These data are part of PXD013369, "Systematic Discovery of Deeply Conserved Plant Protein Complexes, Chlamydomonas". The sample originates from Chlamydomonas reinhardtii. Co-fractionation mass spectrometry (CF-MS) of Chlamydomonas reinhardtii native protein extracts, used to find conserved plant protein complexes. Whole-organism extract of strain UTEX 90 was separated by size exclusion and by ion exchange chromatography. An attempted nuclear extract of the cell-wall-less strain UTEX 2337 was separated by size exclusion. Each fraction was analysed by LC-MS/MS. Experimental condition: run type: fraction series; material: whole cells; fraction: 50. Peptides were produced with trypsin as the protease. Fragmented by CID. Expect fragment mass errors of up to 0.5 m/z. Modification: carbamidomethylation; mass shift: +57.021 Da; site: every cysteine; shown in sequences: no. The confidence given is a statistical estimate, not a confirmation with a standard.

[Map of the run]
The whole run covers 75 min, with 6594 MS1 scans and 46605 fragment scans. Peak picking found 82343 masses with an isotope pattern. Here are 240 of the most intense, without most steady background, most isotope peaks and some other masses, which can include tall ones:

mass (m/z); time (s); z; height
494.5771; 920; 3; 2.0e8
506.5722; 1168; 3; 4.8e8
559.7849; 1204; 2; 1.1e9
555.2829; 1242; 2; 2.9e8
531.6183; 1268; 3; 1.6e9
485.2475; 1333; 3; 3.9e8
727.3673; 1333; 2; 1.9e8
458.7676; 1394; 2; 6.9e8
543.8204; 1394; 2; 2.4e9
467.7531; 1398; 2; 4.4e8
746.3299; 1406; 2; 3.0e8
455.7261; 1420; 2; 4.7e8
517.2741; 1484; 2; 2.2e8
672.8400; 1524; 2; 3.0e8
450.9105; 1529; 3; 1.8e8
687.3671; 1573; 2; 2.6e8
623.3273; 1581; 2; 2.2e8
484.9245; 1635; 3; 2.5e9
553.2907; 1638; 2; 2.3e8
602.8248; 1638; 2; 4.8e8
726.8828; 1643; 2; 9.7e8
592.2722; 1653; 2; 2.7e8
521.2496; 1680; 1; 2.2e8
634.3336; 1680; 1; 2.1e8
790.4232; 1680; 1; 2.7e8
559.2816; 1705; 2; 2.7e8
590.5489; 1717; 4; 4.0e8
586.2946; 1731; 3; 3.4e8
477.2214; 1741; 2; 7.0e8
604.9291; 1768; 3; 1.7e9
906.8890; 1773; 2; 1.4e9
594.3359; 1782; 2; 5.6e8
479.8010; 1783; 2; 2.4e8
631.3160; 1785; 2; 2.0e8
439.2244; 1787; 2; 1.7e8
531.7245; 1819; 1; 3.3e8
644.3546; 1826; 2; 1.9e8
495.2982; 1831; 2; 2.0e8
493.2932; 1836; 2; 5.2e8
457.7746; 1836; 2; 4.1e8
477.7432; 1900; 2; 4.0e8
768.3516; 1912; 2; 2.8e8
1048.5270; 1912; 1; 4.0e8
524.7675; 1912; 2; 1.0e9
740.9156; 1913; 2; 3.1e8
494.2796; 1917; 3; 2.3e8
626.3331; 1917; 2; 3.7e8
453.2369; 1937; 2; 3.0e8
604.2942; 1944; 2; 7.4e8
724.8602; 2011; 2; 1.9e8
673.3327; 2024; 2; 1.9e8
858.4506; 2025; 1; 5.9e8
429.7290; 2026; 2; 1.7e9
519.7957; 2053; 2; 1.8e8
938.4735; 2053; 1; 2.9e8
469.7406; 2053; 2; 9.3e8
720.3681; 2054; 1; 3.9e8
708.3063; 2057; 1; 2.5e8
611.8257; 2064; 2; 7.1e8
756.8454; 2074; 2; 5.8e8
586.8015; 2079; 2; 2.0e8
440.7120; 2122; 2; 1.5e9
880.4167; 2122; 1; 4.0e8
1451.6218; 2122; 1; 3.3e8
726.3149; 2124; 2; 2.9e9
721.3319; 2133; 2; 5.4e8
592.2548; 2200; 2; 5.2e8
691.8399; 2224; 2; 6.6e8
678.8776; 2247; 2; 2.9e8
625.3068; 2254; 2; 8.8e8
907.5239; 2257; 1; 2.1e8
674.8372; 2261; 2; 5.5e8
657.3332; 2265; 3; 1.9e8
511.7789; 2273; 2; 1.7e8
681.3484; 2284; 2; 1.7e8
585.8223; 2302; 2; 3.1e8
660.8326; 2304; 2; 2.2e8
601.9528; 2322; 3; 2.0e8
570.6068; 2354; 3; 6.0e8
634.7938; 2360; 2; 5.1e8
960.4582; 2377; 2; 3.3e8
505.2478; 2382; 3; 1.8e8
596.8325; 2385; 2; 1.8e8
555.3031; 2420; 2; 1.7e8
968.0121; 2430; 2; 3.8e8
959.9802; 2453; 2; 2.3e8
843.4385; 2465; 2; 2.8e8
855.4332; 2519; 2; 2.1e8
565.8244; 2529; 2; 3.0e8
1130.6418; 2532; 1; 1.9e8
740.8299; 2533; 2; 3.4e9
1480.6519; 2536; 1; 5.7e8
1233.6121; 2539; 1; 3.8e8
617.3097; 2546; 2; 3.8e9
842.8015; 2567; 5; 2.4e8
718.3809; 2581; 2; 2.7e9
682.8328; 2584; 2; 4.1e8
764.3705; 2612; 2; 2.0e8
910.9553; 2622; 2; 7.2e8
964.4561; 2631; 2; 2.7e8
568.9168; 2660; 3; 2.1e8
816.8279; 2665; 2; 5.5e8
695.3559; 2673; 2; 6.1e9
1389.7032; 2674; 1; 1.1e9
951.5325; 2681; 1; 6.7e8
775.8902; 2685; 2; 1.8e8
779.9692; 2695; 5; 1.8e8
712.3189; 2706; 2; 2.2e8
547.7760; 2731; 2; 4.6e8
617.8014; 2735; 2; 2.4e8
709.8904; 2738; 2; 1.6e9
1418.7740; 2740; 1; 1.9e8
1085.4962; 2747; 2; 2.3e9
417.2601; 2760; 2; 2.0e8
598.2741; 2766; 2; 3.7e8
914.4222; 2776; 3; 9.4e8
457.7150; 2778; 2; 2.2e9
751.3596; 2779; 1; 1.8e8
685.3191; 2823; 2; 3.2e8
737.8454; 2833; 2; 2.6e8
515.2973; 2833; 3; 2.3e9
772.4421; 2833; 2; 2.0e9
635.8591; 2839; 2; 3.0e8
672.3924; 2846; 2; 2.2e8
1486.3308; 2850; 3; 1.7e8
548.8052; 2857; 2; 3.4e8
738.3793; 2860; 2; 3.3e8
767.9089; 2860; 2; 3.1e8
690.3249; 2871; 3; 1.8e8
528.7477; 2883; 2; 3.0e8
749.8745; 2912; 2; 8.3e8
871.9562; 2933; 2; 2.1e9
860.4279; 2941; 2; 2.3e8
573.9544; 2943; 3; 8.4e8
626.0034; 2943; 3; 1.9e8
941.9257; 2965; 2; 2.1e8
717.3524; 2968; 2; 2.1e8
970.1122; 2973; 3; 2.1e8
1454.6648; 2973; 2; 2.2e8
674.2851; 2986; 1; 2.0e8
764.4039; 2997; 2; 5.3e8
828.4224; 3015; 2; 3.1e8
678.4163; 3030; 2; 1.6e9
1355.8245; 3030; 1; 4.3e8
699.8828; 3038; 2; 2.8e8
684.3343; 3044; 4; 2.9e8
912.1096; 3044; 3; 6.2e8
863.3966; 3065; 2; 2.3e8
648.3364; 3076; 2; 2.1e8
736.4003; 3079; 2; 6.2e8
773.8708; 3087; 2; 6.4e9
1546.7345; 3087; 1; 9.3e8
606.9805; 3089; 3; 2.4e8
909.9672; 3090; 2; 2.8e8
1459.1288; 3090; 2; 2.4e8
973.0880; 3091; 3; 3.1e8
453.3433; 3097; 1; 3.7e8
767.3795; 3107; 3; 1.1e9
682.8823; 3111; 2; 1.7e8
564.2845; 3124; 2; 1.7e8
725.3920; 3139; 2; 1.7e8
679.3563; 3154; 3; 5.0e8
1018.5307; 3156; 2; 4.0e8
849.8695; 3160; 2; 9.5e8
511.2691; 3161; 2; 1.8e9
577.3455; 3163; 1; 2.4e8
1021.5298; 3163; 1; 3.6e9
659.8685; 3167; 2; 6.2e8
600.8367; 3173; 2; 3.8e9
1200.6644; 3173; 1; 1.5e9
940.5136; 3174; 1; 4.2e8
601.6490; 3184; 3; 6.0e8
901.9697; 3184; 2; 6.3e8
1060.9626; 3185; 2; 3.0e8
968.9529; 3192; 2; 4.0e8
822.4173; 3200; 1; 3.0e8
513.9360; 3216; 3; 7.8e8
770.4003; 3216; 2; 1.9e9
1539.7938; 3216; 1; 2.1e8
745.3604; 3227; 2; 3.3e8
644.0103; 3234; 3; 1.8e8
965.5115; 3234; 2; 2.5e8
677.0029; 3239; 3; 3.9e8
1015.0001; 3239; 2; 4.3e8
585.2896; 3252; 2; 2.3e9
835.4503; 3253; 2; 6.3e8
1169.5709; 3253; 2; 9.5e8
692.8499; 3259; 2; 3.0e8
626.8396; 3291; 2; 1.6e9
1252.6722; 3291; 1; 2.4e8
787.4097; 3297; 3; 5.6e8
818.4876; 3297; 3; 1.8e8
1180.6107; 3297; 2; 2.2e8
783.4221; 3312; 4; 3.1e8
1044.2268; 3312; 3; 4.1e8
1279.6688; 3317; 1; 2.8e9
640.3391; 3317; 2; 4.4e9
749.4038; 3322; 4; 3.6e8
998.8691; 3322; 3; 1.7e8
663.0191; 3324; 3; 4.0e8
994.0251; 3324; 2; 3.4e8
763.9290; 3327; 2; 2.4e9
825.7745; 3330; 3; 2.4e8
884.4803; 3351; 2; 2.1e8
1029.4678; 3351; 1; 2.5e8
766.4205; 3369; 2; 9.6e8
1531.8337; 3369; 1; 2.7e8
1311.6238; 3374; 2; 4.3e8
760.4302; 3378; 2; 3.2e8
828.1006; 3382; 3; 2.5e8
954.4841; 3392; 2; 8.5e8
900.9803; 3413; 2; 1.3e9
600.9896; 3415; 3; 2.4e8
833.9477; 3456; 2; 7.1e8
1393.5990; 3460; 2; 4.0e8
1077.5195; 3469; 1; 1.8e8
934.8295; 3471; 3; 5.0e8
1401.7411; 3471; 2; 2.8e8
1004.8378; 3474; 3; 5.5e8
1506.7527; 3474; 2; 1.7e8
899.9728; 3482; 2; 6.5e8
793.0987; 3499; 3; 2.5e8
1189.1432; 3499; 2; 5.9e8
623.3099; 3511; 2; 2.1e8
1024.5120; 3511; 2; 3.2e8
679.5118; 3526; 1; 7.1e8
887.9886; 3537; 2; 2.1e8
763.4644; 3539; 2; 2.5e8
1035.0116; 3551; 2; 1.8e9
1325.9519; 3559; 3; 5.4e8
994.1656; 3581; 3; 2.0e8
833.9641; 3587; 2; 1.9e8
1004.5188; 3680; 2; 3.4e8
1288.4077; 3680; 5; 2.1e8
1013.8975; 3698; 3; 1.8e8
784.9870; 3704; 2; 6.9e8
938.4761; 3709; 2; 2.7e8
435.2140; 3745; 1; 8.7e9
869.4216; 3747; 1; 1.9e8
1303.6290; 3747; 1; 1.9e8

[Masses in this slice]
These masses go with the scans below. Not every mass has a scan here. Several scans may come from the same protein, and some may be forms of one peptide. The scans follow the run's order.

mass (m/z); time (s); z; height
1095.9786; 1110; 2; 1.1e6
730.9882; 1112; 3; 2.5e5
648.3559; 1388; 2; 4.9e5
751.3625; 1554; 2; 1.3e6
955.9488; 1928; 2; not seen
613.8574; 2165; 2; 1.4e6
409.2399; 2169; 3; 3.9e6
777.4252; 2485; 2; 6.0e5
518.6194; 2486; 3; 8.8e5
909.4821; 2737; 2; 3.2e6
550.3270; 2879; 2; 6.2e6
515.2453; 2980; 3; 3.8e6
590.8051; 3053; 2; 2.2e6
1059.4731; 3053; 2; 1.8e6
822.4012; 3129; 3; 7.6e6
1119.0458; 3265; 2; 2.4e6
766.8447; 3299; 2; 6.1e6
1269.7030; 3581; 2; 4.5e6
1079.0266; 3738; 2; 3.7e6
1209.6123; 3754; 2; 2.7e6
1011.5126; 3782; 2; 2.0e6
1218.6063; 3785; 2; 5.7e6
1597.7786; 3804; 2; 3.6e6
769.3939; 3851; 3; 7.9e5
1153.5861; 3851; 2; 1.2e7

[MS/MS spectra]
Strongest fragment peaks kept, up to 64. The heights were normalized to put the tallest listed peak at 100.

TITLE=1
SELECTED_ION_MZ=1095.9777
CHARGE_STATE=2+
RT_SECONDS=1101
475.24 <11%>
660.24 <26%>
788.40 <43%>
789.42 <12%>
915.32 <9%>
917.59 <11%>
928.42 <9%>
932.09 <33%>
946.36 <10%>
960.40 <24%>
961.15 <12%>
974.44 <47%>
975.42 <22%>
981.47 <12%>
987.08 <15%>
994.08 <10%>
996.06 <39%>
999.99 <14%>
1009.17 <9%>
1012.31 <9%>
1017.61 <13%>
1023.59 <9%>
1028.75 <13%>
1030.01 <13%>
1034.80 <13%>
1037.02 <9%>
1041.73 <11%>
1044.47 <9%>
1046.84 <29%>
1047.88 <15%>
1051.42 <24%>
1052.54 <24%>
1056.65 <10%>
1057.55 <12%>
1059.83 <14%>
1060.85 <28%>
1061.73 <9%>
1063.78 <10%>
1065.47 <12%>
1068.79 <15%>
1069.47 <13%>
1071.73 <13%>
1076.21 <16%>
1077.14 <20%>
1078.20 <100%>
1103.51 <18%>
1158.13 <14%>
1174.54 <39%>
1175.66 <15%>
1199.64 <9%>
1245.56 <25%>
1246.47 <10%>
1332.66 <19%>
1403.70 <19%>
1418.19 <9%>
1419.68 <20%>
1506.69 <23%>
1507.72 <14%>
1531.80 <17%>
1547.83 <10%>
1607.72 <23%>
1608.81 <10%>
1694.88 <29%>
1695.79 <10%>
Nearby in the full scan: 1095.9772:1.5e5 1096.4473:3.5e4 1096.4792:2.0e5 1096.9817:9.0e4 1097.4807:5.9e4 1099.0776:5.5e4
Call: AEAGPASTSSSAAEGEGAGGAGGGER
P(correct): 0.99
Protein: Mitochondrial ribonuclease P catalytic subunit (CHLRE_13g563850v5, A0A2K3CZ39)
Assigned peaks: 974.44 (y12), 788.40 (y10), 1174.54 (y14), 996.06 (y24(2+)), 932.09 (y22(2+)), 1694.88 (y20), 660.24 (y8), 1245.56 (y15), 1506.69 (y18), 1607.72 (y19), 975.42 (y12+i), 1419.68 (y17), 1332.66 (y16), 1403.70 (b16), 1103.51 (y13), 1531.80 (b18), 1175.66 (y14+i), 1507.72 (y18+i), 1017.61 (b12), 789.42 (y10+i), 917.59 (y11), 475.24 (y5), 946.36 (b11), 1695.79 (y20+i), 1608.81 (y19+i), 1246.47 (y15+i), 1199.64 (b14-18), 928.42 (b11-18)

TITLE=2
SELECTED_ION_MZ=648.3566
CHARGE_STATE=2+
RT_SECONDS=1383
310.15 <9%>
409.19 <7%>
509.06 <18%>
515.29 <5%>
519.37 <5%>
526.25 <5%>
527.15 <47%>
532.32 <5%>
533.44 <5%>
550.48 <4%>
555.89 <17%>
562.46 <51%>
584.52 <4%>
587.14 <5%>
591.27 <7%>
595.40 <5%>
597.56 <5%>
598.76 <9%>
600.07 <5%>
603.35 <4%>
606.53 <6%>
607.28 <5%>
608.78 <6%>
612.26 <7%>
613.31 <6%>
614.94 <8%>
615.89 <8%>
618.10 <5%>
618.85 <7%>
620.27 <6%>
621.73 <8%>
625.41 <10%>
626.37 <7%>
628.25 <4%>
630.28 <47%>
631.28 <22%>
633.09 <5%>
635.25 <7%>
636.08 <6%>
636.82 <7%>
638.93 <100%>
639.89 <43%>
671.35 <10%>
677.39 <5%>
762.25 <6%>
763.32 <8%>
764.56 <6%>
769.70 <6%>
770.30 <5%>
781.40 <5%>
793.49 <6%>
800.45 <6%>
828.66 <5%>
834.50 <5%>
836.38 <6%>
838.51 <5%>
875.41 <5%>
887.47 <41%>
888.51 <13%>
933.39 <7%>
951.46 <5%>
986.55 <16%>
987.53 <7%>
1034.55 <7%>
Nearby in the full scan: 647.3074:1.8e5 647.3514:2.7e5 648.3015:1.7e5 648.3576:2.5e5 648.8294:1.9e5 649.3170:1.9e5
Call: TAHVSEGVAVGLR
P(correct): 0.99
Protein: Ubiquitin carboxyl-terminal hydrolase (CHLRE_17g726050v5, A0A2K3CQM1)
Assigned peaks: 638.93 (precursor-18(2+)), 562.46 (y11(2+)), 887.47 (y9), 986.55 (y10), 888.51 (y9+i), 625.41 (b6), 671.35 (y7), 310.15 (b3), 763.32 (b8-18), 987.53 (y10+i), 933.39 (b10-18), 409.19 (b4), 800.45 (y8), 951.46 (b10), 515.29 (y5), 607.28 (b6-18), 781.40 (b8)

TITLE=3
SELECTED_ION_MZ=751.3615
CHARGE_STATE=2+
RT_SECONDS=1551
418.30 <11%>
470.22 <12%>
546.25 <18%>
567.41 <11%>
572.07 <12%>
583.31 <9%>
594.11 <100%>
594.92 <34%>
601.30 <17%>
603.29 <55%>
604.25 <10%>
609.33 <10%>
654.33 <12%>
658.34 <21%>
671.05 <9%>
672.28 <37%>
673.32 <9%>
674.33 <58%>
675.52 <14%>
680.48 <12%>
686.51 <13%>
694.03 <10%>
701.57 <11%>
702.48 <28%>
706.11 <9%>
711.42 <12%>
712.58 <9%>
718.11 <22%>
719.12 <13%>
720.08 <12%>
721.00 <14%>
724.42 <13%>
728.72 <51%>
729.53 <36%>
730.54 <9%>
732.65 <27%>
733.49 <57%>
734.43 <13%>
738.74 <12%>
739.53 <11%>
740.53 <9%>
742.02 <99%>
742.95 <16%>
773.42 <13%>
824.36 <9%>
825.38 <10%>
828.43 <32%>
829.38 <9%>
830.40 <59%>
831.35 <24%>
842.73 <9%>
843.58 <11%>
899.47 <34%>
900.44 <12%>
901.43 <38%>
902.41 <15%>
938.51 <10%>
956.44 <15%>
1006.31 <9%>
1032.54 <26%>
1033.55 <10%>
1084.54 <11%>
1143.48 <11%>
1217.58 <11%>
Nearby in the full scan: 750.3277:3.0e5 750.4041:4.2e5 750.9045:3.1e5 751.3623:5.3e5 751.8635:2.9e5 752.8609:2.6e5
Call: AAAAGGAMAGVAGGAAGDR
P(correct): 0.99
Protein: ELYS-like domain-containing protein (CHLRE_16g683437v5, A0A2K3CU26)
Assigned peaks: 742.02 (precursor-18(2+)), 830.40 (y10), 674.33 (y8), 603.29 (y7), 901.43 (y11), 672.28 (b9), 899.47 (b12), 828.43 (b11), 1032.54 (y12), 831.35 (y10+i), 546.25 (y6), 601.30 (b8), 902.41 (y11+i), 956.44 (b13), 675.52 (y8+i), 773.42 (y9), 711.42 (b10-18), 654.33 (b9-18), 900.44 (b12+i), 470.22 (b7), 680.48 (y17(2+)), 1217.58 (y15), 418.30 (y4), 1084.54 (b15), 1033.55 (y12+i), 604.25 (y7+i), 938.51 (b13-18), 609.33 (y15(2+)), 583.31 (b8-18), 829.38 (b11+i), 673.32 (b9+i)

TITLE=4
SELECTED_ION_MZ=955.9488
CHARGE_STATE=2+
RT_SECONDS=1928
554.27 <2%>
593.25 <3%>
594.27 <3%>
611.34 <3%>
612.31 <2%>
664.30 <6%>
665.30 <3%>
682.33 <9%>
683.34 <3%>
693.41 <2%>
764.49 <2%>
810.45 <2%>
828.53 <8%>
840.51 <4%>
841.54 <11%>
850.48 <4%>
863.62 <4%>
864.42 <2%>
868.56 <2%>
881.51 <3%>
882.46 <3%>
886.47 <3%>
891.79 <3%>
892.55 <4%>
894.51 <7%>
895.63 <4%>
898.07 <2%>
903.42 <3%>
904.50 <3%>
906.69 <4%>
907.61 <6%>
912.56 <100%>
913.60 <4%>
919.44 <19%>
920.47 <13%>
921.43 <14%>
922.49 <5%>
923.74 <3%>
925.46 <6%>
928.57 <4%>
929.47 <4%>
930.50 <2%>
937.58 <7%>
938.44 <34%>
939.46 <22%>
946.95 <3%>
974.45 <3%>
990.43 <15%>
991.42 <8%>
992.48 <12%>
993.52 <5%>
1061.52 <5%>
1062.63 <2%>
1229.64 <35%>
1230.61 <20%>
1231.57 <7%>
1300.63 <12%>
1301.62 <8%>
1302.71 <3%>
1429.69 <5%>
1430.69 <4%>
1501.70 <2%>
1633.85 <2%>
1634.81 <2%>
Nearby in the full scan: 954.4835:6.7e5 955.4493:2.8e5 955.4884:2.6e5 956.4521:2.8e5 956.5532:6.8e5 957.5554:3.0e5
Call: GAGPQAEAPAAAPSGADVDMK
P(correct): 0.90
Protein: Ubiquitin carboxyl-terminal hydrolase (CHLRE_17g726050v5, A0A2K3CQM1)
Assigned peaks: 1229.64 (y13), 1230.61 (y13+i), 919.44 (y9), 990.43 (y10), 921.43 (b11), 920.47 (y9+i), 1300.63 (y14), 992.48 (b12), 682.33 (b8), 1301.62 (y14+i), 991.42 (y10+i), 664.30 (b8-18), 1429.69 (y15), 993.52 (b12+i), 922.49 (b11+i), 1430.69 (y15+i), 850.48 (b10), 863.62 (y18(2+)), 974.45 (b12-18), 611.34 (b7), 594.27 (b7-17), 946.95 (precursor-18(2+)), 903.42 (b11-18), 593.25 (b7-18), 683.34 (b8+i), 1633.85 (b19), 1501.70 (b18-17), 1634.81 (b19+i)

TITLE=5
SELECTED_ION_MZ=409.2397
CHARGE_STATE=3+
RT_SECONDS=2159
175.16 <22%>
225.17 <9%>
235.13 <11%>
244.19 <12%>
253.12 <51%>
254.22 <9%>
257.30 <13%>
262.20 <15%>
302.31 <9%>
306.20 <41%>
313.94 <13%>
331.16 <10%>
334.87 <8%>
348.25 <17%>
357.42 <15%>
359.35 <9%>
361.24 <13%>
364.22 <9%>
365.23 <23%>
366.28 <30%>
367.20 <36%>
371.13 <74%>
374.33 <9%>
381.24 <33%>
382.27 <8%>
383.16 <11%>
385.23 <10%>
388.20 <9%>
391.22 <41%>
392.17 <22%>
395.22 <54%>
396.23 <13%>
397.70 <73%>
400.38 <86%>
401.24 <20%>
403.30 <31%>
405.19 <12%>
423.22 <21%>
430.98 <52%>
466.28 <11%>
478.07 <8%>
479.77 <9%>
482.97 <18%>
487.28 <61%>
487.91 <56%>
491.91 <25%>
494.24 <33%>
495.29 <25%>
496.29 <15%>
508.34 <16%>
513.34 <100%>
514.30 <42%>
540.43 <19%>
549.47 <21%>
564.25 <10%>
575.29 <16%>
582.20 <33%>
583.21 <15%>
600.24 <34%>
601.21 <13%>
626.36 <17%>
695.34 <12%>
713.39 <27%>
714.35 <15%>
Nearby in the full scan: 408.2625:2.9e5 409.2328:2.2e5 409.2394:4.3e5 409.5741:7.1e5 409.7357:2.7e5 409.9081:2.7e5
Call: DHIFSLLRPK
P(correct): 0.99
Protein: Mitochondrial ribonuclease P catalytic subunit (CHLRE_13g563850v5, A0A2K3CZ39)
Assigned peaks: 513.34 (y4 or b4), 400.38 (y3), 371.13 (y9(3+)), 487.28 (y8(2+)), 430.98 (y7(2+)), 253.12 (b2), 600.24 (b5), 403.30 (precursor-18(3+)), 366.28 (b3), 713.39 (b6 or y6), 491.91 (b8(2+)), 401.24 (y3+i), 540.43 (b9(2+)), 626.36 (y5), 357.42 (y6(2+) or b6(2+)), 313.94 (y5(2+)), 601.21 (b5+i), 257.30 (b4(2+) or y4(2+)), 244.19 (y2), 235.13 (b2-18), 225.17 (a2)

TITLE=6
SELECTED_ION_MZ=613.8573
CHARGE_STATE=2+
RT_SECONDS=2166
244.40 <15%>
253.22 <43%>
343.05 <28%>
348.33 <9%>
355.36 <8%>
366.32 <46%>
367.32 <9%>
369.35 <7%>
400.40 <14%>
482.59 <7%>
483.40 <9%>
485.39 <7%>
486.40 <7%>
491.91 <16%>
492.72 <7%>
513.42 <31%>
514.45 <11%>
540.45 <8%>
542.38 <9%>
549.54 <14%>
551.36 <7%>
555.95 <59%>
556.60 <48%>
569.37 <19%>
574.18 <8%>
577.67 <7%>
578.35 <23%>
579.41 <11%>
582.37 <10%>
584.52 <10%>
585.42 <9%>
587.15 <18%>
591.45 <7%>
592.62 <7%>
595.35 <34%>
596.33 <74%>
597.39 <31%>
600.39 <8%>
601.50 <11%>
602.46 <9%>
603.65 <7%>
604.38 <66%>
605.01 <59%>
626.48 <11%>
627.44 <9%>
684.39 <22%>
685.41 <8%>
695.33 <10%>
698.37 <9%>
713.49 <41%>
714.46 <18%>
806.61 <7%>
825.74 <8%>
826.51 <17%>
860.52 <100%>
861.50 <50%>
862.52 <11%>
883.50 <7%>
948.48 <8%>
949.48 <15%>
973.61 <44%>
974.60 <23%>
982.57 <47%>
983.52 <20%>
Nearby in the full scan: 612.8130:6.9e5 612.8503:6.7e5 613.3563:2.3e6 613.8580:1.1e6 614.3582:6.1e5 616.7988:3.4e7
Call: DHIFSLLRPK at M+1
P(correct): 0.99
Protein: Mitochondrial ribonuclease P catalytic subunit (CHLRE_13g563850v5, A0A2K3CZ39)
Assigned peaks: 860.52 (y7), 604.38 (precursor-18(2+)), 555.95 (y9(2+)), 861.50 (y7+i), 982.57 (b8), 366.32 (b3), 973.61 (y8), 253.22 (b2), 713.49 (y6), 513.42 (y4 or b4), 974.60 (y8+i), 983.52 (b8+i), 714.46 (y6+i), 826.51 (b7), 244.40 (y2), 400.40 (y3), 626.48 (y5), 695.33 (b6-18), 582.37 (b5-18), 367.32 (b3+i), 600.39 (b5), 485.39 (a4)

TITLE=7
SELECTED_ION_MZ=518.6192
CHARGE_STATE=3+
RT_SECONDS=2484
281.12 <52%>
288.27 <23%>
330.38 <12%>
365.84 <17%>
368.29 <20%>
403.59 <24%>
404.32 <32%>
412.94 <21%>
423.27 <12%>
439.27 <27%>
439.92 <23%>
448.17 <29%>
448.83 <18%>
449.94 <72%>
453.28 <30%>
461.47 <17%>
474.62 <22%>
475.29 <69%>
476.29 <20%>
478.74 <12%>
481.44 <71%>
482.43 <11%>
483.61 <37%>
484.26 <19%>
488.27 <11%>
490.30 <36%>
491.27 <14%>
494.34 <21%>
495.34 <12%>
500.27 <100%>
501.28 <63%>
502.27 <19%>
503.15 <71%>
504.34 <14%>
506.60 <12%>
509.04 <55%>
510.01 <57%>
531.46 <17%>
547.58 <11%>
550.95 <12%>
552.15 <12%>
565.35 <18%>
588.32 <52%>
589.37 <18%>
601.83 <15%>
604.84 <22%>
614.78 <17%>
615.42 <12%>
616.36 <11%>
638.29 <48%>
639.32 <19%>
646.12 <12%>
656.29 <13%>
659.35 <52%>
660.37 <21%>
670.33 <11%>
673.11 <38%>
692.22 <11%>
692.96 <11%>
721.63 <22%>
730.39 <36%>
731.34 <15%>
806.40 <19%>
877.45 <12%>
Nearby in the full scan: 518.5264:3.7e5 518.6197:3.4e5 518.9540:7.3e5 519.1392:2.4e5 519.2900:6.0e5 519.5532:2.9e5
Call: EALRGEPAAALAWAK
P(correct): 0.90
Protein: Mitochondrial ribonuclease P catalytic subunit (CHLRE_13g563850v5, A0A2K3CZ39)
Assigned peaks: 449.94 (y9(2+)), 475.29 (y4), 659.35 (y6), 588.32 (y5), 638.29 (b6-18), 483.61 (b10(2+)), 730.39 (y7), 404.32 (y3), 448.17 (b9(2+)), 660.37 (y6+i), 412.94 (b8(2+)), 476.29 (y4+i), 806.40 (b8-18), 589.37 (y5+i), 365.84 (y7(2+)), 731.34 (y7+i), 656.29 (b6), 877.45 (b9-18)

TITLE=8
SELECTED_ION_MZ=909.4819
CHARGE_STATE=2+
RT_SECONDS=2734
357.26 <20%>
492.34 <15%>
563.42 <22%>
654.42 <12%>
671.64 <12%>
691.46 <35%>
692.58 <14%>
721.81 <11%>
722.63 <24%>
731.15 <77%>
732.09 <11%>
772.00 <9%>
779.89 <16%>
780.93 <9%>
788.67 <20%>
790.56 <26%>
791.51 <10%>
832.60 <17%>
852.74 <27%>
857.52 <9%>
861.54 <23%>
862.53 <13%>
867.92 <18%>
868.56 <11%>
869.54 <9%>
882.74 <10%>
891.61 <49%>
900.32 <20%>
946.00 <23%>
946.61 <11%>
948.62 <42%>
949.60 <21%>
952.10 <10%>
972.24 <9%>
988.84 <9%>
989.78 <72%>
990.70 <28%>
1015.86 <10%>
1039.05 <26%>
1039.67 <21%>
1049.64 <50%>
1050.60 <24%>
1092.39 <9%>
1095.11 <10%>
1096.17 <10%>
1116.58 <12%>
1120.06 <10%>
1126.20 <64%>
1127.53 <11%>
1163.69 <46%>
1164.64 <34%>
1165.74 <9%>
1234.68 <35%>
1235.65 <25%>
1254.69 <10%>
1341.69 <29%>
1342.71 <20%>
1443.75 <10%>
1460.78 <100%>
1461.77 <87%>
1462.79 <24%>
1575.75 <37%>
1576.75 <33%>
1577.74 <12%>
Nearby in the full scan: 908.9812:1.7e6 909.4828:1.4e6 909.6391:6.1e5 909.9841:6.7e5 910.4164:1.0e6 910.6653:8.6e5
Call: LKDPEANTSAVQAFLGR at M+1
P(correct): 0.99
Protein: Mitochondrial ribonuclease P catalytic subunit (CHLRE_13g563850v5, A0A2K3CZ39)
Assigned peaks: 1460.78 (y14), 1461.77 (y14+i), 731.15 (y14(2+)), 1049.64 (y10), 1163.69 (y11), 948.62 (y9), 1575.75 (y15), 691.46 (y6), 1234.68 (y12), 1164.64 (y11+i), 1576.75 (y15+i), 852.74 (y16(2+)), 790.56 (y7), 1235.65 (y12+i), 1050.60 (y10+i), 861.54 (y8), 563.42 (y5), 949.60 (y9+i), 788.67 (y15(2+)), 900.32 (precursor-18(2+)), 357.26 (b3), 492.34 (y4), 692.58 (y6+i), 862.53 (y8+i), 654.42 (b6), 1443.75 (y14-17), 1254.69 (b12), 791.51 (y7+i)

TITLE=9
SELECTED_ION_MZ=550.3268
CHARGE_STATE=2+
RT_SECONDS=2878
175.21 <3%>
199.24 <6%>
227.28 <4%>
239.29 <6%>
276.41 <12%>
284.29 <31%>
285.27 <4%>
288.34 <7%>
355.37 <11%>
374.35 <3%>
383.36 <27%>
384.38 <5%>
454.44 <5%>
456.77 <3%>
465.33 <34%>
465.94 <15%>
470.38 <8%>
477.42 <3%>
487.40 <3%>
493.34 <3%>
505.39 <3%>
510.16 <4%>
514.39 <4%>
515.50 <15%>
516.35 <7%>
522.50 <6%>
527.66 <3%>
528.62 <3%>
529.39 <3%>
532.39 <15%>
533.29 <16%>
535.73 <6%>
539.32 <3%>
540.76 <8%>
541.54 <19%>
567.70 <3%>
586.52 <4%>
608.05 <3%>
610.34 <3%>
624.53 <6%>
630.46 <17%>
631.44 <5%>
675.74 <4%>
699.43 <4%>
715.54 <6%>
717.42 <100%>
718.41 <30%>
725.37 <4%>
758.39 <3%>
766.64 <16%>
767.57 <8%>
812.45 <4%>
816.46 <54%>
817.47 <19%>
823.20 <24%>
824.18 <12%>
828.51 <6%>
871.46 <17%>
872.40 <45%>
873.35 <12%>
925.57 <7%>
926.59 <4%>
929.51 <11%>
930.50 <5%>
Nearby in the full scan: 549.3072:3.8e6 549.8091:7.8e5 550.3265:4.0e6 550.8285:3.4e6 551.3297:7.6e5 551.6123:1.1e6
Call: GLLVSNDLLR
P(correct): 0.99
Protein: Mitochondrial ribonuclease P catalytic subunit (CHLRE_13g563850v5, A0A2K3CZ39)
Assigned peaks: 717.42 (y6), 816.46 (y7), 465.33 (y8(2+)), 284.29 (b3), 718.41 (y6+i), 383.36 (b4), 817.47 (y7+i), 541.54 (precursor-18(2+)), 630.46 (y5), 929.51 (y8), 355.37 (a4), 470.38 (b5), 516.35 (y4), 288.34 (y2), 925.57 (b9), 930.50 (y8+i), 631.44 (y5+i), 812.45 (b8), 926.59 (b9+i), 175.21 (y1)

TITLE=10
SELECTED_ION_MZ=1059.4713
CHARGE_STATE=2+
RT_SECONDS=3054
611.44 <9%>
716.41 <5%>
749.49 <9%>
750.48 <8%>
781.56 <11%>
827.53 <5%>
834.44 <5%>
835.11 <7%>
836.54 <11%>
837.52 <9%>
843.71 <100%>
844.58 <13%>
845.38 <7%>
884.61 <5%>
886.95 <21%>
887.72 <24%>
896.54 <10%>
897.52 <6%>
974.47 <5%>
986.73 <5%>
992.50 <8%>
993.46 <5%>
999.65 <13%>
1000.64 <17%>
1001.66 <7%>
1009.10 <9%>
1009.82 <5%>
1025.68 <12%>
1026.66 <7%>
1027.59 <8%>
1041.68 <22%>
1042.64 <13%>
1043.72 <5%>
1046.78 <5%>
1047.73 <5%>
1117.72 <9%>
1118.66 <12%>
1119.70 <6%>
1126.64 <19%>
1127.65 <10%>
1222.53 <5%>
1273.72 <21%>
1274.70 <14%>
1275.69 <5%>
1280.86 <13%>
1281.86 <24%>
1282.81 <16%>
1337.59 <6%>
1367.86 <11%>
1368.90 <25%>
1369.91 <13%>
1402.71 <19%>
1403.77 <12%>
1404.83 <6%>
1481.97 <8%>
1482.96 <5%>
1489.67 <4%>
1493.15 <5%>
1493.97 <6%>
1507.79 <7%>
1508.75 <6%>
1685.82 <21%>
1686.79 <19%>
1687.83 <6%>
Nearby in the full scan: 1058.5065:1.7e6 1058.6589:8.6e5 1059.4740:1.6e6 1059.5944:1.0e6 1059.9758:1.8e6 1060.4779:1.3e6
Call: SEESPGEEFTEDGLSYTLK
P(correct): 0.99
Protein: Ubiquitin carboxyl-terminal hydrolase (CHLRE_17g726050v5, A0A2K3CQM1)
Assigned peaks: 843.71 (y15(2+)), 886.95 (y16(2+)), 1685.82 (y15), 1273.72 (y11), 1686.79 (y15+i), 1126.64 (y10), 1402.71 (y12), 1274.70 (y11+i), 1403.77 (y12+i), 1025.68 (y9), 781.56 (y7), 1127.65 (y10+i), 896.54 (y8), 611.44 (y5), 992.50 (b9), 1507.79 (b14), 1026.66 (y9+i), 845.38 (b8), 1337.59 (b12), 1508.75 (b14+i), 897.52 (y8+i), 834.44 (y15-18(2+)), 716.41 (b7), 974.47 (b9-18), 993.46 (b9+i), 1222.53 (b11), 1489.67 (b14-18)

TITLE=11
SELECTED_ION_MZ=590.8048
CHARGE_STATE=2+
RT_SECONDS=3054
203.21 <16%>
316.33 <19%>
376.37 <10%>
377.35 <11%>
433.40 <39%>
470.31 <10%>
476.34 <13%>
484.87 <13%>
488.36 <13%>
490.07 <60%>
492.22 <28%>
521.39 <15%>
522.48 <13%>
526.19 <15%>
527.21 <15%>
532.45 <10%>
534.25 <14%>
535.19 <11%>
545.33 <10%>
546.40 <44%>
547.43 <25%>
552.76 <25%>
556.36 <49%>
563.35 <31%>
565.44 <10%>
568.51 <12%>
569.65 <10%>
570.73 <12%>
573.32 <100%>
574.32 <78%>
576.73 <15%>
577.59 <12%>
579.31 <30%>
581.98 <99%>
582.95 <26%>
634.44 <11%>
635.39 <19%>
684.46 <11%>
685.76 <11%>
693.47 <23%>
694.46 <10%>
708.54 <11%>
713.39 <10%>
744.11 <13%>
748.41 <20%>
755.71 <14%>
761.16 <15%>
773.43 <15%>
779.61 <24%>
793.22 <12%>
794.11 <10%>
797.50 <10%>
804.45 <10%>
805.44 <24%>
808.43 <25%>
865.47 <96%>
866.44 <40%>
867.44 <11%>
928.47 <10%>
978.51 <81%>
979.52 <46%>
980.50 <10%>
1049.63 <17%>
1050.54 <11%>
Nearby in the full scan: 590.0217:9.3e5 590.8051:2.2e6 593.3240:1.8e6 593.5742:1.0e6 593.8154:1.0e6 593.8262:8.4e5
Call: MALGDFLGASAK
P(correct): 0.99
Protein: Uncharacterized protein (CHLRE_16g688050v5, A0A2K3CUK8)
Assigned peaks: 581.98 (precursor-18(2+)), 865.47 (y9), 978.51 (y10), 490.07 (y10(2+)), 979.52 (y10+i), 546.40 (y6), 866.44 (y9+i), 433.40 (y5 or y9(2+)), 808.43 (y8), 805.44 (b8), 693.47 (y7), 748.41 (b7), 316.33 (b3), 635.39 (b6), 1049.63 (y11), 203.21 (b2), 488.36 (b5), 1050.54 (y11+i), 376.37 (y4), 694.46 (y7+i), 470.31 (b5-18)

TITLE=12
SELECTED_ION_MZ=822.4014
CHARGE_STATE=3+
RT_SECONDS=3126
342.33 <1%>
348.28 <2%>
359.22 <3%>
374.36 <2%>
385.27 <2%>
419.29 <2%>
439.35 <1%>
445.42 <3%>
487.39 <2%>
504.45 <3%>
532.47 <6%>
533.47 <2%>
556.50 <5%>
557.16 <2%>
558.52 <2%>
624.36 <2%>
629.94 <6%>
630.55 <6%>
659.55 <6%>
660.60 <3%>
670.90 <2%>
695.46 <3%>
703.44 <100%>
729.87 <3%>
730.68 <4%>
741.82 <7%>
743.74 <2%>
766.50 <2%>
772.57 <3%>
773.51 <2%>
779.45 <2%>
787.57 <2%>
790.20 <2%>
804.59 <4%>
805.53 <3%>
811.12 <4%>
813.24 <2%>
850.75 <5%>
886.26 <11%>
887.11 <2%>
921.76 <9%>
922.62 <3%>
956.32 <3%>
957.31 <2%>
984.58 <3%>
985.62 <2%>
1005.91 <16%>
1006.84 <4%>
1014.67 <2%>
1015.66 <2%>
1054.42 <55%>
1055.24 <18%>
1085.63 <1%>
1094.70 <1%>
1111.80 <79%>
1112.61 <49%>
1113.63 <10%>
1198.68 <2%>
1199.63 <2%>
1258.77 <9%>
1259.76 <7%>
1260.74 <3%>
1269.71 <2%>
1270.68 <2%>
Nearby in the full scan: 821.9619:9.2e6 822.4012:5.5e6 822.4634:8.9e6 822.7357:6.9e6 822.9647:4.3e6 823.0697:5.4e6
Call: DQDPPAAAAAAGAAAAAAAAEVEDGGKK
P(correct): 0.90
Protein: Mitochondrial ribonuclease P catalytic subunit (CHLRE_13g563850v5, A0A2K3CZ39)
Assigned peaks: 703.44 (y25(3+)), 1111.80 (y26(2+)), 1054.42 (y25(2+)), 1005.91 (y24(2+)), 886.26 (y21(2+)), 921.76 (y22(2+)), 359.22 (b3), 504.45 (y5), 695.46 (b7)

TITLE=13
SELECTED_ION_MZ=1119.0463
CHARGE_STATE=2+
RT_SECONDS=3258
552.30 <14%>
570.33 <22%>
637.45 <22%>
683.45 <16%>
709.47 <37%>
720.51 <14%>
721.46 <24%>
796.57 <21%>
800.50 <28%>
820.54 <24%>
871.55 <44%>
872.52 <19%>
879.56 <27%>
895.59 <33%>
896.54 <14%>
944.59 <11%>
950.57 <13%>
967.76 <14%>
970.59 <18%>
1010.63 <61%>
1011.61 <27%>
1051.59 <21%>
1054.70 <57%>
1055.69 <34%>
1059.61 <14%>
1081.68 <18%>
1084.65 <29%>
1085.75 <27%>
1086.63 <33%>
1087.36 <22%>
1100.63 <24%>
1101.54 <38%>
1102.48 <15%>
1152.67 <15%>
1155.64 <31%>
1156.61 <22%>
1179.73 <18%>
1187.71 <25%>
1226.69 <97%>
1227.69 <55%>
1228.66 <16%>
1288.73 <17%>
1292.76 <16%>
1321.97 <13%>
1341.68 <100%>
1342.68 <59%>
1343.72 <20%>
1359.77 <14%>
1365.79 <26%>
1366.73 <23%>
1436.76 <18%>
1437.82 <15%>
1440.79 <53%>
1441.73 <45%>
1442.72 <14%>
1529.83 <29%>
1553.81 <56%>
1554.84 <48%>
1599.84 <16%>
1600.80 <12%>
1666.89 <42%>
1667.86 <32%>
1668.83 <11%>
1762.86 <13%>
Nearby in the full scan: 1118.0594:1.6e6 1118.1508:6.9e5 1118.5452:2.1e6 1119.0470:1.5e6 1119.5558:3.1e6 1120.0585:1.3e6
Call: HGPYDILVDAANVAYYGQNR at M+1
P(correct): 0.99
Protein: Mitochondrial ribonuclease P catalytic subunit (CHLRE_13g563850v5, A0A2K3CZ39)
Assigned peaks: 1341.68 (y12), 1226.69 (y11), 1010.63 (b9), 1342.68 (y12+i), 1553.81 (y14), 1227.69 (y11+i), 1440.79 (y13), 1554.84 (y14+i), 1441.73 (y13+i), 871.55 (y7), 1666.89 (y15), 895.59 (b8), 1667.86 (y15+i), 1155.64 (y10), 1084.65 (y9), 800.50 (y6), 1011.61 (b9+i), 1365.79 (b13), 1366.73 (b13+i), 637.45 (y5), 1156.61 (y10+i), 570.33 (b5), 796.57 (b7), 872.52 (y7+i), 1436.76 (b14), 970.59 (y8), 1081.68 (b10), 1599.84 (b15), 683.45 (b6), 1437.82 (b14+i), 1152.67 (b11), 896.54 (b8+i), 552.30 (b5-18), 1762.86 (b16), 1600.80 (b15+i)

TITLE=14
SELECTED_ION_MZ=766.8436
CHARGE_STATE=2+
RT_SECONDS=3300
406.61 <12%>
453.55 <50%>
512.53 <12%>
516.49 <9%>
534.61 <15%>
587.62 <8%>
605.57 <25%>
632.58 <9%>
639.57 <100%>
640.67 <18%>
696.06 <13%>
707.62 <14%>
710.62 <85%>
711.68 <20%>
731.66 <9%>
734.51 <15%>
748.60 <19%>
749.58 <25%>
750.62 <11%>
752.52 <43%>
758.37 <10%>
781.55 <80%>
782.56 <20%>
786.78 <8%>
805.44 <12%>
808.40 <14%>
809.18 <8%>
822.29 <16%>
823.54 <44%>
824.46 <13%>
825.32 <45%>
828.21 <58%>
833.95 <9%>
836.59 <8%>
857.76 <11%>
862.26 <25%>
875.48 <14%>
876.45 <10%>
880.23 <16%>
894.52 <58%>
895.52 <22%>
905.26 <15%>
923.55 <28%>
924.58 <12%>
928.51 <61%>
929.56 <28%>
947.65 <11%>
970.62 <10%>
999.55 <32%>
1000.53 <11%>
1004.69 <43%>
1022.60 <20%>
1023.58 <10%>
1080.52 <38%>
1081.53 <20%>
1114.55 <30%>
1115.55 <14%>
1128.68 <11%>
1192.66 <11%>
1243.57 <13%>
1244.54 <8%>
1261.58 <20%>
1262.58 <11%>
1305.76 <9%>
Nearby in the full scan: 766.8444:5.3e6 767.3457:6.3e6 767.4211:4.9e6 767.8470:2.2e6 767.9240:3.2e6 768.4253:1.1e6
Call: AAEFDAFAAWYDR
P(correct): 0.99
Protein: Mitochondrial ribonuclease P catalytic subunit (CHLRE_13g563850v5, A0A2K3CZ39)
Assigned peaks: 639.57 (y4), 710.62 (y5), 781.55 (y6), 928.51 (y7), 894.52 (b9), 453.55 (y3), 823.54 (b8), 752.52 (b7), 1080.52 (b10), 999.55 (y8), 1114.55 (y9), 929.56 (y7+i), 605.57 (b6), 895.52 (b9+i), 1261.58 (y10), 711.68 (y5+i), 1081.53 (b10+i), 782.56 (y6+i), 640.67 (y4+i), 534.61 (b5), 734.51 (b7-18), 1115.55 (y9+i), 696.06 (y11(2+)), 1243.57 (b11), 824.46 (b8+i), 805.44 (b8-18), 1000.53 (y8+i), 1262.58 (y10+i), 731.66 (y12(2+)), 516.49 (b5-18), 1244.54 (b11+i)

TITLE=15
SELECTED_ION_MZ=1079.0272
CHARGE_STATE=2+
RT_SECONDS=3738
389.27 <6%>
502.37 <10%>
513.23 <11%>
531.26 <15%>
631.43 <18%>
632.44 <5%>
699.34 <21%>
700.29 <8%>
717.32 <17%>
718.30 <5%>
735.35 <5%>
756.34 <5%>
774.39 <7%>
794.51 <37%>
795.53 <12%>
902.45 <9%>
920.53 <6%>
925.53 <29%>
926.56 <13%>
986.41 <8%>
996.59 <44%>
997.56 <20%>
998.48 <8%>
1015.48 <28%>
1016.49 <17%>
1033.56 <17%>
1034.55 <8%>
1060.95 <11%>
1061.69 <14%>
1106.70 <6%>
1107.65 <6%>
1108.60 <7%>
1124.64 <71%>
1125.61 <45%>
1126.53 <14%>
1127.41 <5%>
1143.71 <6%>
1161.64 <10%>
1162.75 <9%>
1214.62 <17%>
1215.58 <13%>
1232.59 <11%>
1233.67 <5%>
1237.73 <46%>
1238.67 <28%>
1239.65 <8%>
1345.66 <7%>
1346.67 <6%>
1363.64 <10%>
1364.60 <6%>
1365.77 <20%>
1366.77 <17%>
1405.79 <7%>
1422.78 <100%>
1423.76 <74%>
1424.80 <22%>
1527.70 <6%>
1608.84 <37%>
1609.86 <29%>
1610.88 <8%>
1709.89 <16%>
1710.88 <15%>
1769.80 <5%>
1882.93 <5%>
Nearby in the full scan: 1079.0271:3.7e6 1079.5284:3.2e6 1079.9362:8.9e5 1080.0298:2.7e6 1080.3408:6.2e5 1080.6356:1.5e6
Call: EGGGFTWGQIQAMYELLTR
P(correct): 0.99
Protein: Mitochondrial ribonuclease P catalytic subunit (CHLRE_13g563850v5, A0A2K3CZ39)
Assigned peaks: 1422.78 (y12), 1423.76 (y12+i), 1124.64 (y9), 1237.73 (y10), 1125.61 (y9+i), 996.59 (y8), 1608.84 (y13), 794.51 (y6), 925.53 (y7), 1609.86 (y13+i), 1015.48 (b10-18), 1238.67 (y10+i), 997.56 (y8+i), 1365.77 (y11), 631.43 (y5), 1366.77 (y11+i), 1033.56 (b10), 717.32 (b7-18), 1214.62 (b12-18), 1709.89 (y14), 531.26 (b6-18), 1710.88 (y14+i), 926.56 (y7+i), 795.53 (y6+i), 1232.59 (b12), 502.37 (y4), 1161.64 (b11), 1363.64 (b13), 902.45 (b9-18), 1162.75 (b11+i), 1034.55 (b10+i), 1345.66 (b13-18), 774.39 (b8-18), 1405.79 (y12-17), 1143.71 (b11-18), 389.27 (y3), 920.53 (b9), 1107.65 (y9-17), 1106.70 (y9-18), 1364.60 (b13+i), 735.35 (b7), 632.44 (y5+i), 1233.67 (b12+i)

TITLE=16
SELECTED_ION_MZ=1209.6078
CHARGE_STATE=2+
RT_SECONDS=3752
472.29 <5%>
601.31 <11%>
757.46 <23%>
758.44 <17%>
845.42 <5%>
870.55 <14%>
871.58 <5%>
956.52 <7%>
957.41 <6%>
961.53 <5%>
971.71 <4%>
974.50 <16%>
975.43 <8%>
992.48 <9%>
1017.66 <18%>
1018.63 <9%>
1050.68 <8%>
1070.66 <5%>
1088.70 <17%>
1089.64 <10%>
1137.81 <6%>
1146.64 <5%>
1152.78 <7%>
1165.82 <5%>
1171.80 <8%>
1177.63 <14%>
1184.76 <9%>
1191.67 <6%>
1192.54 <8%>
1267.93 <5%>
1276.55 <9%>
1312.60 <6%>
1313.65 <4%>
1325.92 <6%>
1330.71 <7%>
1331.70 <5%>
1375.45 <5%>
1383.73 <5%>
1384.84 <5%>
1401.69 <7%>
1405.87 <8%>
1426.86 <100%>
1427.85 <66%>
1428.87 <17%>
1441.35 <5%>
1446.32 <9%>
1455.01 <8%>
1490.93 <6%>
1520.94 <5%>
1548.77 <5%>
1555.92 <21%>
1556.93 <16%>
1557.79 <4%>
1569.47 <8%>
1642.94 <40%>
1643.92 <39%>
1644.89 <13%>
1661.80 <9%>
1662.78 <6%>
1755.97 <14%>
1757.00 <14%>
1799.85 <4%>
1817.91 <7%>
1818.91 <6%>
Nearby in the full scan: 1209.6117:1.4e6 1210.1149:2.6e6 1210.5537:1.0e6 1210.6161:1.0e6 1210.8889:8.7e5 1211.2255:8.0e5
Call: GSGMGSWLSEPLQAFLGVESLPR
P(correct): 0.99
Protein: Uncharacterized protein (A8JGT2)
Assigned peaks: 1426.86 (y13), 1427.85 (y13+i), 1642.94 (y15), 1643.92 (y15+i), 757.46 (y7), 1555.92 (y14), 1017.66 (y9), 1088.70 (y10), 1556.93 (y14+i), 974.50 (b10-18), 1757.00 (y16+i), 870.55 (y8), 1755.97 (y16), 601.31 (y5), 1089.64 (y10+i), 1018.63 (y9+i), 992.48 (b10), 1661.80 (b16), 1401.69 (b14), 1817.91 (b18), 1330.71 (b13), 1662.78 (b16+i), 1312.60 (b13-18), 1137.81 (y21(2+)), 1818.91 (b18+i), 871.58 (y8+i), 845.42 (b9-18), 1383.73 (b14-18), 1384.84 (b14-18+i), 1548.77 (b15), 1070.66 (y10-18), 1331.70 (b13+i), 472.29 (y4), 1799.85 (b18-18), 971.71 (y17(2+))

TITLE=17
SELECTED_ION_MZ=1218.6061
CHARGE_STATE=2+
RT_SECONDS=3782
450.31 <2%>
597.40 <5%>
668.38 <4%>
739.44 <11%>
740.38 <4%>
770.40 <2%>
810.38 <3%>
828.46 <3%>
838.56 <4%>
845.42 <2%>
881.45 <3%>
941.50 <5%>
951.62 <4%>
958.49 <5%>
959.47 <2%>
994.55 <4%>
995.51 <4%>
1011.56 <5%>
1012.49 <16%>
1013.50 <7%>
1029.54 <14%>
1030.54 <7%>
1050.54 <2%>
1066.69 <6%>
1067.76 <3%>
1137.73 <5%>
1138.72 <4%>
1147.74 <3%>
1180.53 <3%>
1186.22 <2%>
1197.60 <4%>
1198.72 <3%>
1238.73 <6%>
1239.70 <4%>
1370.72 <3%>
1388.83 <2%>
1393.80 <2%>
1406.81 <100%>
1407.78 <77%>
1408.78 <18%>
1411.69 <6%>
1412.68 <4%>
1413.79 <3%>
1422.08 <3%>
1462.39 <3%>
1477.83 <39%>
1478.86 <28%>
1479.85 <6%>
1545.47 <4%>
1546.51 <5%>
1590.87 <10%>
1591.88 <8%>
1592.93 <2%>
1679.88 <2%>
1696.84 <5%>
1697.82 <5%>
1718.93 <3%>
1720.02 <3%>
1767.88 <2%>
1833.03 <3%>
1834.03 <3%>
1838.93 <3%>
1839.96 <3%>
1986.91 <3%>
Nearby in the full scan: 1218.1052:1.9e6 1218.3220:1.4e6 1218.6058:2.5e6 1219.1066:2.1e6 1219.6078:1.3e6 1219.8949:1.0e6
Call: MQDDLNQLAPATADLVAAFFQR at M+1
P(correct): 0.99
Protein: Mitochondrial ribonuclease P catalytic subunit (CHLRE_13g563850v5, A0A2K3CZ39)
Assigned peaks: 1406.81 (y13), 1407.78 (y13+i), 1477.83 (y14), 1478.86 (y14+i), 1012.49 (b9-17), 1029.54 (b9), 739.44 (y6), 1590.87 (y15), 1591.88 (y15+i), 1030.54 (b9+i), 1013.50 (b9-17+i), 1066.69 (y9), 1238.73 (y11), 958.49 (b8), 941.50 (b8-17), 1137.73 (y10), 597.40 (y4), 1697.82 (b16+i), 1696.84 (b16), 1011.56 (b9-18), 838.56 (y7), 951.62 (y8), 1239.70 (y11+i), 668.38 (y5), 1138.72 (y10+i), 1197.60 (b11), 740.38 (y6+i), 1720.02 (y16+i), 1838.93 (b18), 1718.93 (y16), 1198.72 (b11+i), 828.46 (b7-17), 1180.53 (b11-17), 1067.76 (y9+i), 1833.03 (y17), 1839.96 (b18+i), 1834.03 (y17+i), 1388.83 (y13-18), 1679.88 (b16-17), 450.31 (y3), 845.42 (b7), 1767.88 (b17), 959.47 (b8+i)

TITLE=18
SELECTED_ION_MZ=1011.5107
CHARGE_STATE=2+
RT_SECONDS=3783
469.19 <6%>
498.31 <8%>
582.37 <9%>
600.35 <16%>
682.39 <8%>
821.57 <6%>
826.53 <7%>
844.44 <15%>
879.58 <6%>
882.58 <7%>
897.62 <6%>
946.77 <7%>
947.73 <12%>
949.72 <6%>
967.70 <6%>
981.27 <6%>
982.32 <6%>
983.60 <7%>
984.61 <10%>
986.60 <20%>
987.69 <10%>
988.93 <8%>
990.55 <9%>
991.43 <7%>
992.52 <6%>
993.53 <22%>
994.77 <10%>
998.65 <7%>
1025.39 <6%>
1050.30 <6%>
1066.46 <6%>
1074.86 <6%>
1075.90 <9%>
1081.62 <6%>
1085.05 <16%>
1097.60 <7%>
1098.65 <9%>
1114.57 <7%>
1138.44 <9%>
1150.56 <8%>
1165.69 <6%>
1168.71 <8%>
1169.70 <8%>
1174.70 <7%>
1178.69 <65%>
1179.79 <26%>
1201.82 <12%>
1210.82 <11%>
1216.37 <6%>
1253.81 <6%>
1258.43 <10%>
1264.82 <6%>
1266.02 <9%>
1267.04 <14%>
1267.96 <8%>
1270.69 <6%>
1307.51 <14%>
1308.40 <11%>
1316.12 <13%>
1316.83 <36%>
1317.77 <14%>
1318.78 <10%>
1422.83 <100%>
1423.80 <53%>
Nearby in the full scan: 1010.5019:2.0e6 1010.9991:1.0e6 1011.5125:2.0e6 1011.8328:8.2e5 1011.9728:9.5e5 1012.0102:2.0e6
Call: DLEGGGAPFPPYAFLMALR
P(correct): 0.90
Protein: Ubiquitin carboxyl-terminal hydrolase (CHLRE_17g726050v5, A0A2K3CQM1)
Assigned peaks: 1422.83 (y12), 1178.69 (y10), 1423.80 (y12+i), 1179.79 (y10+i), 600.35 (b7), 844.44 (b9), 984.61 (y8), 582.37 (b7-18), 826.53 (b9-18), 821.57 (y7), 897.62 (y17(2+)), 1081.62 (y9)

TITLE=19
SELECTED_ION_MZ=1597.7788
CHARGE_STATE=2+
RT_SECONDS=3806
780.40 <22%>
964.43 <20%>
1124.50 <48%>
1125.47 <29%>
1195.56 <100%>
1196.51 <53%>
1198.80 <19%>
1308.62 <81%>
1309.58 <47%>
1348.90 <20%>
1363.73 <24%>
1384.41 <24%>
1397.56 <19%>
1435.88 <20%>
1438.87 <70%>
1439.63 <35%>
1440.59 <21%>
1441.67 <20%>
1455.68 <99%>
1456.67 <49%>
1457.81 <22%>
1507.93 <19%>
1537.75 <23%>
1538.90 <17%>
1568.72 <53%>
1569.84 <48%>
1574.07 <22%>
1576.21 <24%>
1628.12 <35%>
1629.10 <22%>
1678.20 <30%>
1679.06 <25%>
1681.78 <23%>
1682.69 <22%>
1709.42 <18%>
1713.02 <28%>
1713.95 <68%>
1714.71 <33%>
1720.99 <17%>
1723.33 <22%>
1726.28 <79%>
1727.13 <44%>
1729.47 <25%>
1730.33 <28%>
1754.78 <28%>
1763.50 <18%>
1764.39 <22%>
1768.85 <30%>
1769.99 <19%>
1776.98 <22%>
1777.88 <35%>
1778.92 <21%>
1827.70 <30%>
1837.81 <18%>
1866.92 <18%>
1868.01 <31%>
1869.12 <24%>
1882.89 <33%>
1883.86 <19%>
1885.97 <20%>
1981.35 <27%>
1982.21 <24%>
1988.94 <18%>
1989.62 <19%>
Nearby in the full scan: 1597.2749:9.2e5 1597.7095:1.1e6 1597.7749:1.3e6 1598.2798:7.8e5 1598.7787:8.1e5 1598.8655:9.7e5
Call: EILAAGGSVPVSVMNSLLFLACGCEQWER at M+1
P(correct): 0.90
Protein: Mitochondrial ribonuclease P catalytic subunit (CHLRE_13g563850v5, A0A2K3CZ39)
Assigned peaks: 1195.56 (y9), 1455.68 (y11), 1308.62 (y10), 1196.51 (y9+i), 1568.72 (y12), 1456.67 (y11+i), 1124.50 (y8), 1569.84 (y12+i), 1309.58 (y10+i), 1882.89 (y15), 1868.01 (b19-18), 1768.85 (y14), 1125.47 (y8+i), 1869.12 (b19-18+i), 1384.41 (y25(2+)), 1681.78 (y13), 1682.69 (y13+i), 780.40 (b9-18), 1885.97 (b19), 1348.90 (y24(2+)), 964.43 (y7), 1198.80 (y20(2+)), 1769.99 (y14+i), 1883.86 (y15+i), 1720.99 (b18-18)

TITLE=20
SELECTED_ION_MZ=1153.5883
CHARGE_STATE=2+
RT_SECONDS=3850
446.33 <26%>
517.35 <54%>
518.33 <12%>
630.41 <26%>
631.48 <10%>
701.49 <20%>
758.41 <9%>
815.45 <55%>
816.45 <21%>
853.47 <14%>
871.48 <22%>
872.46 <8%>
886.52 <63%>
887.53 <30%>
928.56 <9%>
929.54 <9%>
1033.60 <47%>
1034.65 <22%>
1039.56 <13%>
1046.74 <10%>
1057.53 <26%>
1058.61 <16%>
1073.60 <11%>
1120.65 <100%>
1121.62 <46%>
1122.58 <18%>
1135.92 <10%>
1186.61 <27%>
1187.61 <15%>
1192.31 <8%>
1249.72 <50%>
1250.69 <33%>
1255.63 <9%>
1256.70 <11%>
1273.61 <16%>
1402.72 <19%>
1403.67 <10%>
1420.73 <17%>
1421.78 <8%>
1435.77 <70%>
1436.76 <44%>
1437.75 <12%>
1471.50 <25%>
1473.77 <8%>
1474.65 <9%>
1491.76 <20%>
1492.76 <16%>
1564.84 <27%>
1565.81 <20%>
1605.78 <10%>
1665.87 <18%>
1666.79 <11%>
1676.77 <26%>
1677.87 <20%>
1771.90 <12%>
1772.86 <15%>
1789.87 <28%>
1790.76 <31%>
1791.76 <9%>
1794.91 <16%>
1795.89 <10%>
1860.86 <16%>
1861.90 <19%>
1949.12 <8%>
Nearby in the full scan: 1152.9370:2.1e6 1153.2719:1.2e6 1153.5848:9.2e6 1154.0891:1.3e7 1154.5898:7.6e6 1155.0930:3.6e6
Call: VIDLAETEWESFANAIASLAR
P(correct): 0.99
Protein: Mitochondrial ribonuclease P catalytic subunit (CHLRE_13g563850v5, A0A2K3CZ39)
Assigned peaks: 1120.65 (y11), 1435.77 (y13), 886.52 (y9), 815.45 (y8), 517.35 (y5), 1249.72 (y12), 1033.60 (y10), 1121.62 (y11+i), 1436.76 (y13+i), 1250.69 (y12+i), 1790.76 (b16+i), 887.53 (y9+i), 1789.87 (b16), 1186.61 (b10), 1564.84 (y14), 1057.53 (b9), 630.41 (y6), 1676.77 (b15), 446.33 (y4), 871.48 (b8), 1034.65 (y10+i), 816.45 (y8+i), 701.49 (y7), 1677.87 (b15+i), 1565.81 (y14+i), 1491.76 (b13), 1402.72 (b12-18), 1861.90 (b17+i), 1665.87 (y15), 1420.73 (b12), 1860.86 (b17), 1794.91 (y16), 1492.76 (b13+i), 1273.61 (b11), 1058.61 (b9+i), 1187.61 (b10+i), 1772.86 (b16-17), 853.47 (b8-18), 1039.56 (b9-18), 1771.90 (b16-18), 518.33 (y5+i), 1666.79 (y15+i), 1605.78 (b14), 1403.67 (b12-18+i), 1795.89 (y16+i), 631.48 (y6+i), 1255.63 (b11-18), 1421.78 (b12+i), 872.46 (b8+i), 1473.77 (b13-18)

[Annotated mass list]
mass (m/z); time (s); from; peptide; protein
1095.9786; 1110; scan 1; AEAGPASTSSSAAEGEGAGGAGGGER; Mitochondrial ribonuclease P catalytic subunit (A0A2K3CZ39)
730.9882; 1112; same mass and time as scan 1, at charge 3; AEAGPASTSSSAAEGEGAGGAGGGER; Mitochondrial ribonuclease P catalytic subunit (A0A2K3CZ39)
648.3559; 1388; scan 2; TAHVSEGVAVGLR; Ubiquitin carboxyl-terminal hydrolase (A0A2K3CQM1)
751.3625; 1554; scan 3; AAAAGGAMAGVAGGAAGDR; ELYS-like domain-containing protein (A0A2K3CU26)
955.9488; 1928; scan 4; GAGPQAEAPAAAPSGADVDMK; Ubiquitin carboxyl-terminal hydrolase (A0A2K3CQM1)
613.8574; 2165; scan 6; DHIFSLLRPK at M+1; Mitochondrial ribonuclease P catalytic subunit (A0A2K3CZ39)
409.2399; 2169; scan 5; DHIFSLLRPK; Mitochondrial ribonuclease P catalytic subunit (A0A2K3CZ39)
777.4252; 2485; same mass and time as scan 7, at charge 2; EALRGEPAAALAWAK; Mitochondrial ribonuclease P catalytic subunit (A0A2K3CZ39)
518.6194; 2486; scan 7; EALRGEPAAALAWAK; Mitochondrial ribonuclease P catalytic subunit (A0A2K3CZ39)
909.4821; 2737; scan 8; LKDPEANTSAVQAFLGR at M+1; Mitochondrial ribonuclease P catalytic subunit (A0A2K3CZ39)
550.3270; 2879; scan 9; GLLVSNDLLR; Mitochondrial ribonuclease P catalytic subunit (A0A2K3CZ39)
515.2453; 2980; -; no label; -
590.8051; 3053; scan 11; MALGDFLGASAK; Uncharacterized protein (A0A2K3CUK8)
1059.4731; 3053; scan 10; SEESPGEEFTEDGLSYTLK; Ubiquitin carboxyl-terminal hydrolase (A0A2K3CQM1)
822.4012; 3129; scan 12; DQDPPAAAAAAGAAAAAAAAEVEDGGKK; Mitochondrial ribonuclease P catalytic subunit (A0A2K3CZ39)
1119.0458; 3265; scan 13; HGPYDILVDAANVAYYGQNR at M+1; Mitochondrial ribonuclease P catalytic subunit (A0A2K3CZ39)
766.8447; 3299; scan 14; AAEFDAFAAWYDR; Mitochondrial ribonuclease P catalytic subunit (A0A2K3CZ39)
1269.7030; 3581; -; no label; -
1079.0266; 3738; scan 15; EGGGFTWGQIQAMYELLTR; Mitochondrial ribonuclease P catalytic subunit (A0A2K3CZ39)
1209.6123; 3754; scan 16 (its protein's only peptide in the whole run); GSGMGSWLSEPLQAFLGVESLPR; Uncharacterized protein (A8JGT2) (rests on one peptide)
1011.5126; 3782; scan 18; DLEGGGAPFPPYAFLMALR; Ubiquitin carboxyl-terminal hydrolase (A0A2K3CQM1)
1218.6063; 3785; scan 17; MQDDLNQLAPATADLVAAFFQR at M+1; Mitochondrial ribonuclease P catalytic subunit (A0A2K3CZ39)
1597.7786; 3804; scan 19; EILAAGGSVPVSVMNSLLFLACGCEQWER at M+1; Mitochondrial ribonuclease P catalytic subunit (A0A2K3CZ39)
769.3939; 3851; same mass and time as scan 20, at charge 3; VIDLAETEWESFANAIASLAR; Mitochondrial ribonuclease P catalytic subunit (A0A2K3CZ39)
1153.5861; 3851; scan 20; VIDLAETEWESFANAIASLAR; Mitochondrial ribonuclease P catalytic subunit (A0A2K3CZ39)

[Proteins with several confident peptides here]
- Scans 1, 5, 6, 7, 8, 9, 12, 13, 14, 15, 17, 19 and 20: 12 peptides of Mitochondrial ribonuclease P catalytic subunit (CHLRE_13g563850v5, A0A2K3CZ39). These scans cover residues 23-51, 70-97, 163-177, 258-279, 312-337, 362-382, 389-440, 456-472 and 503-522 of its 666 residues.
- Scans 2, 4, 10 and 18: 4 peptides of Ubiquitin carboxyl-terminal hydrolase (CHLRE_17g726050v5, A0A2K3CQM1). These scans cover residues 161-179, 237-255, 262-274 and 370-390 of its 515 residues.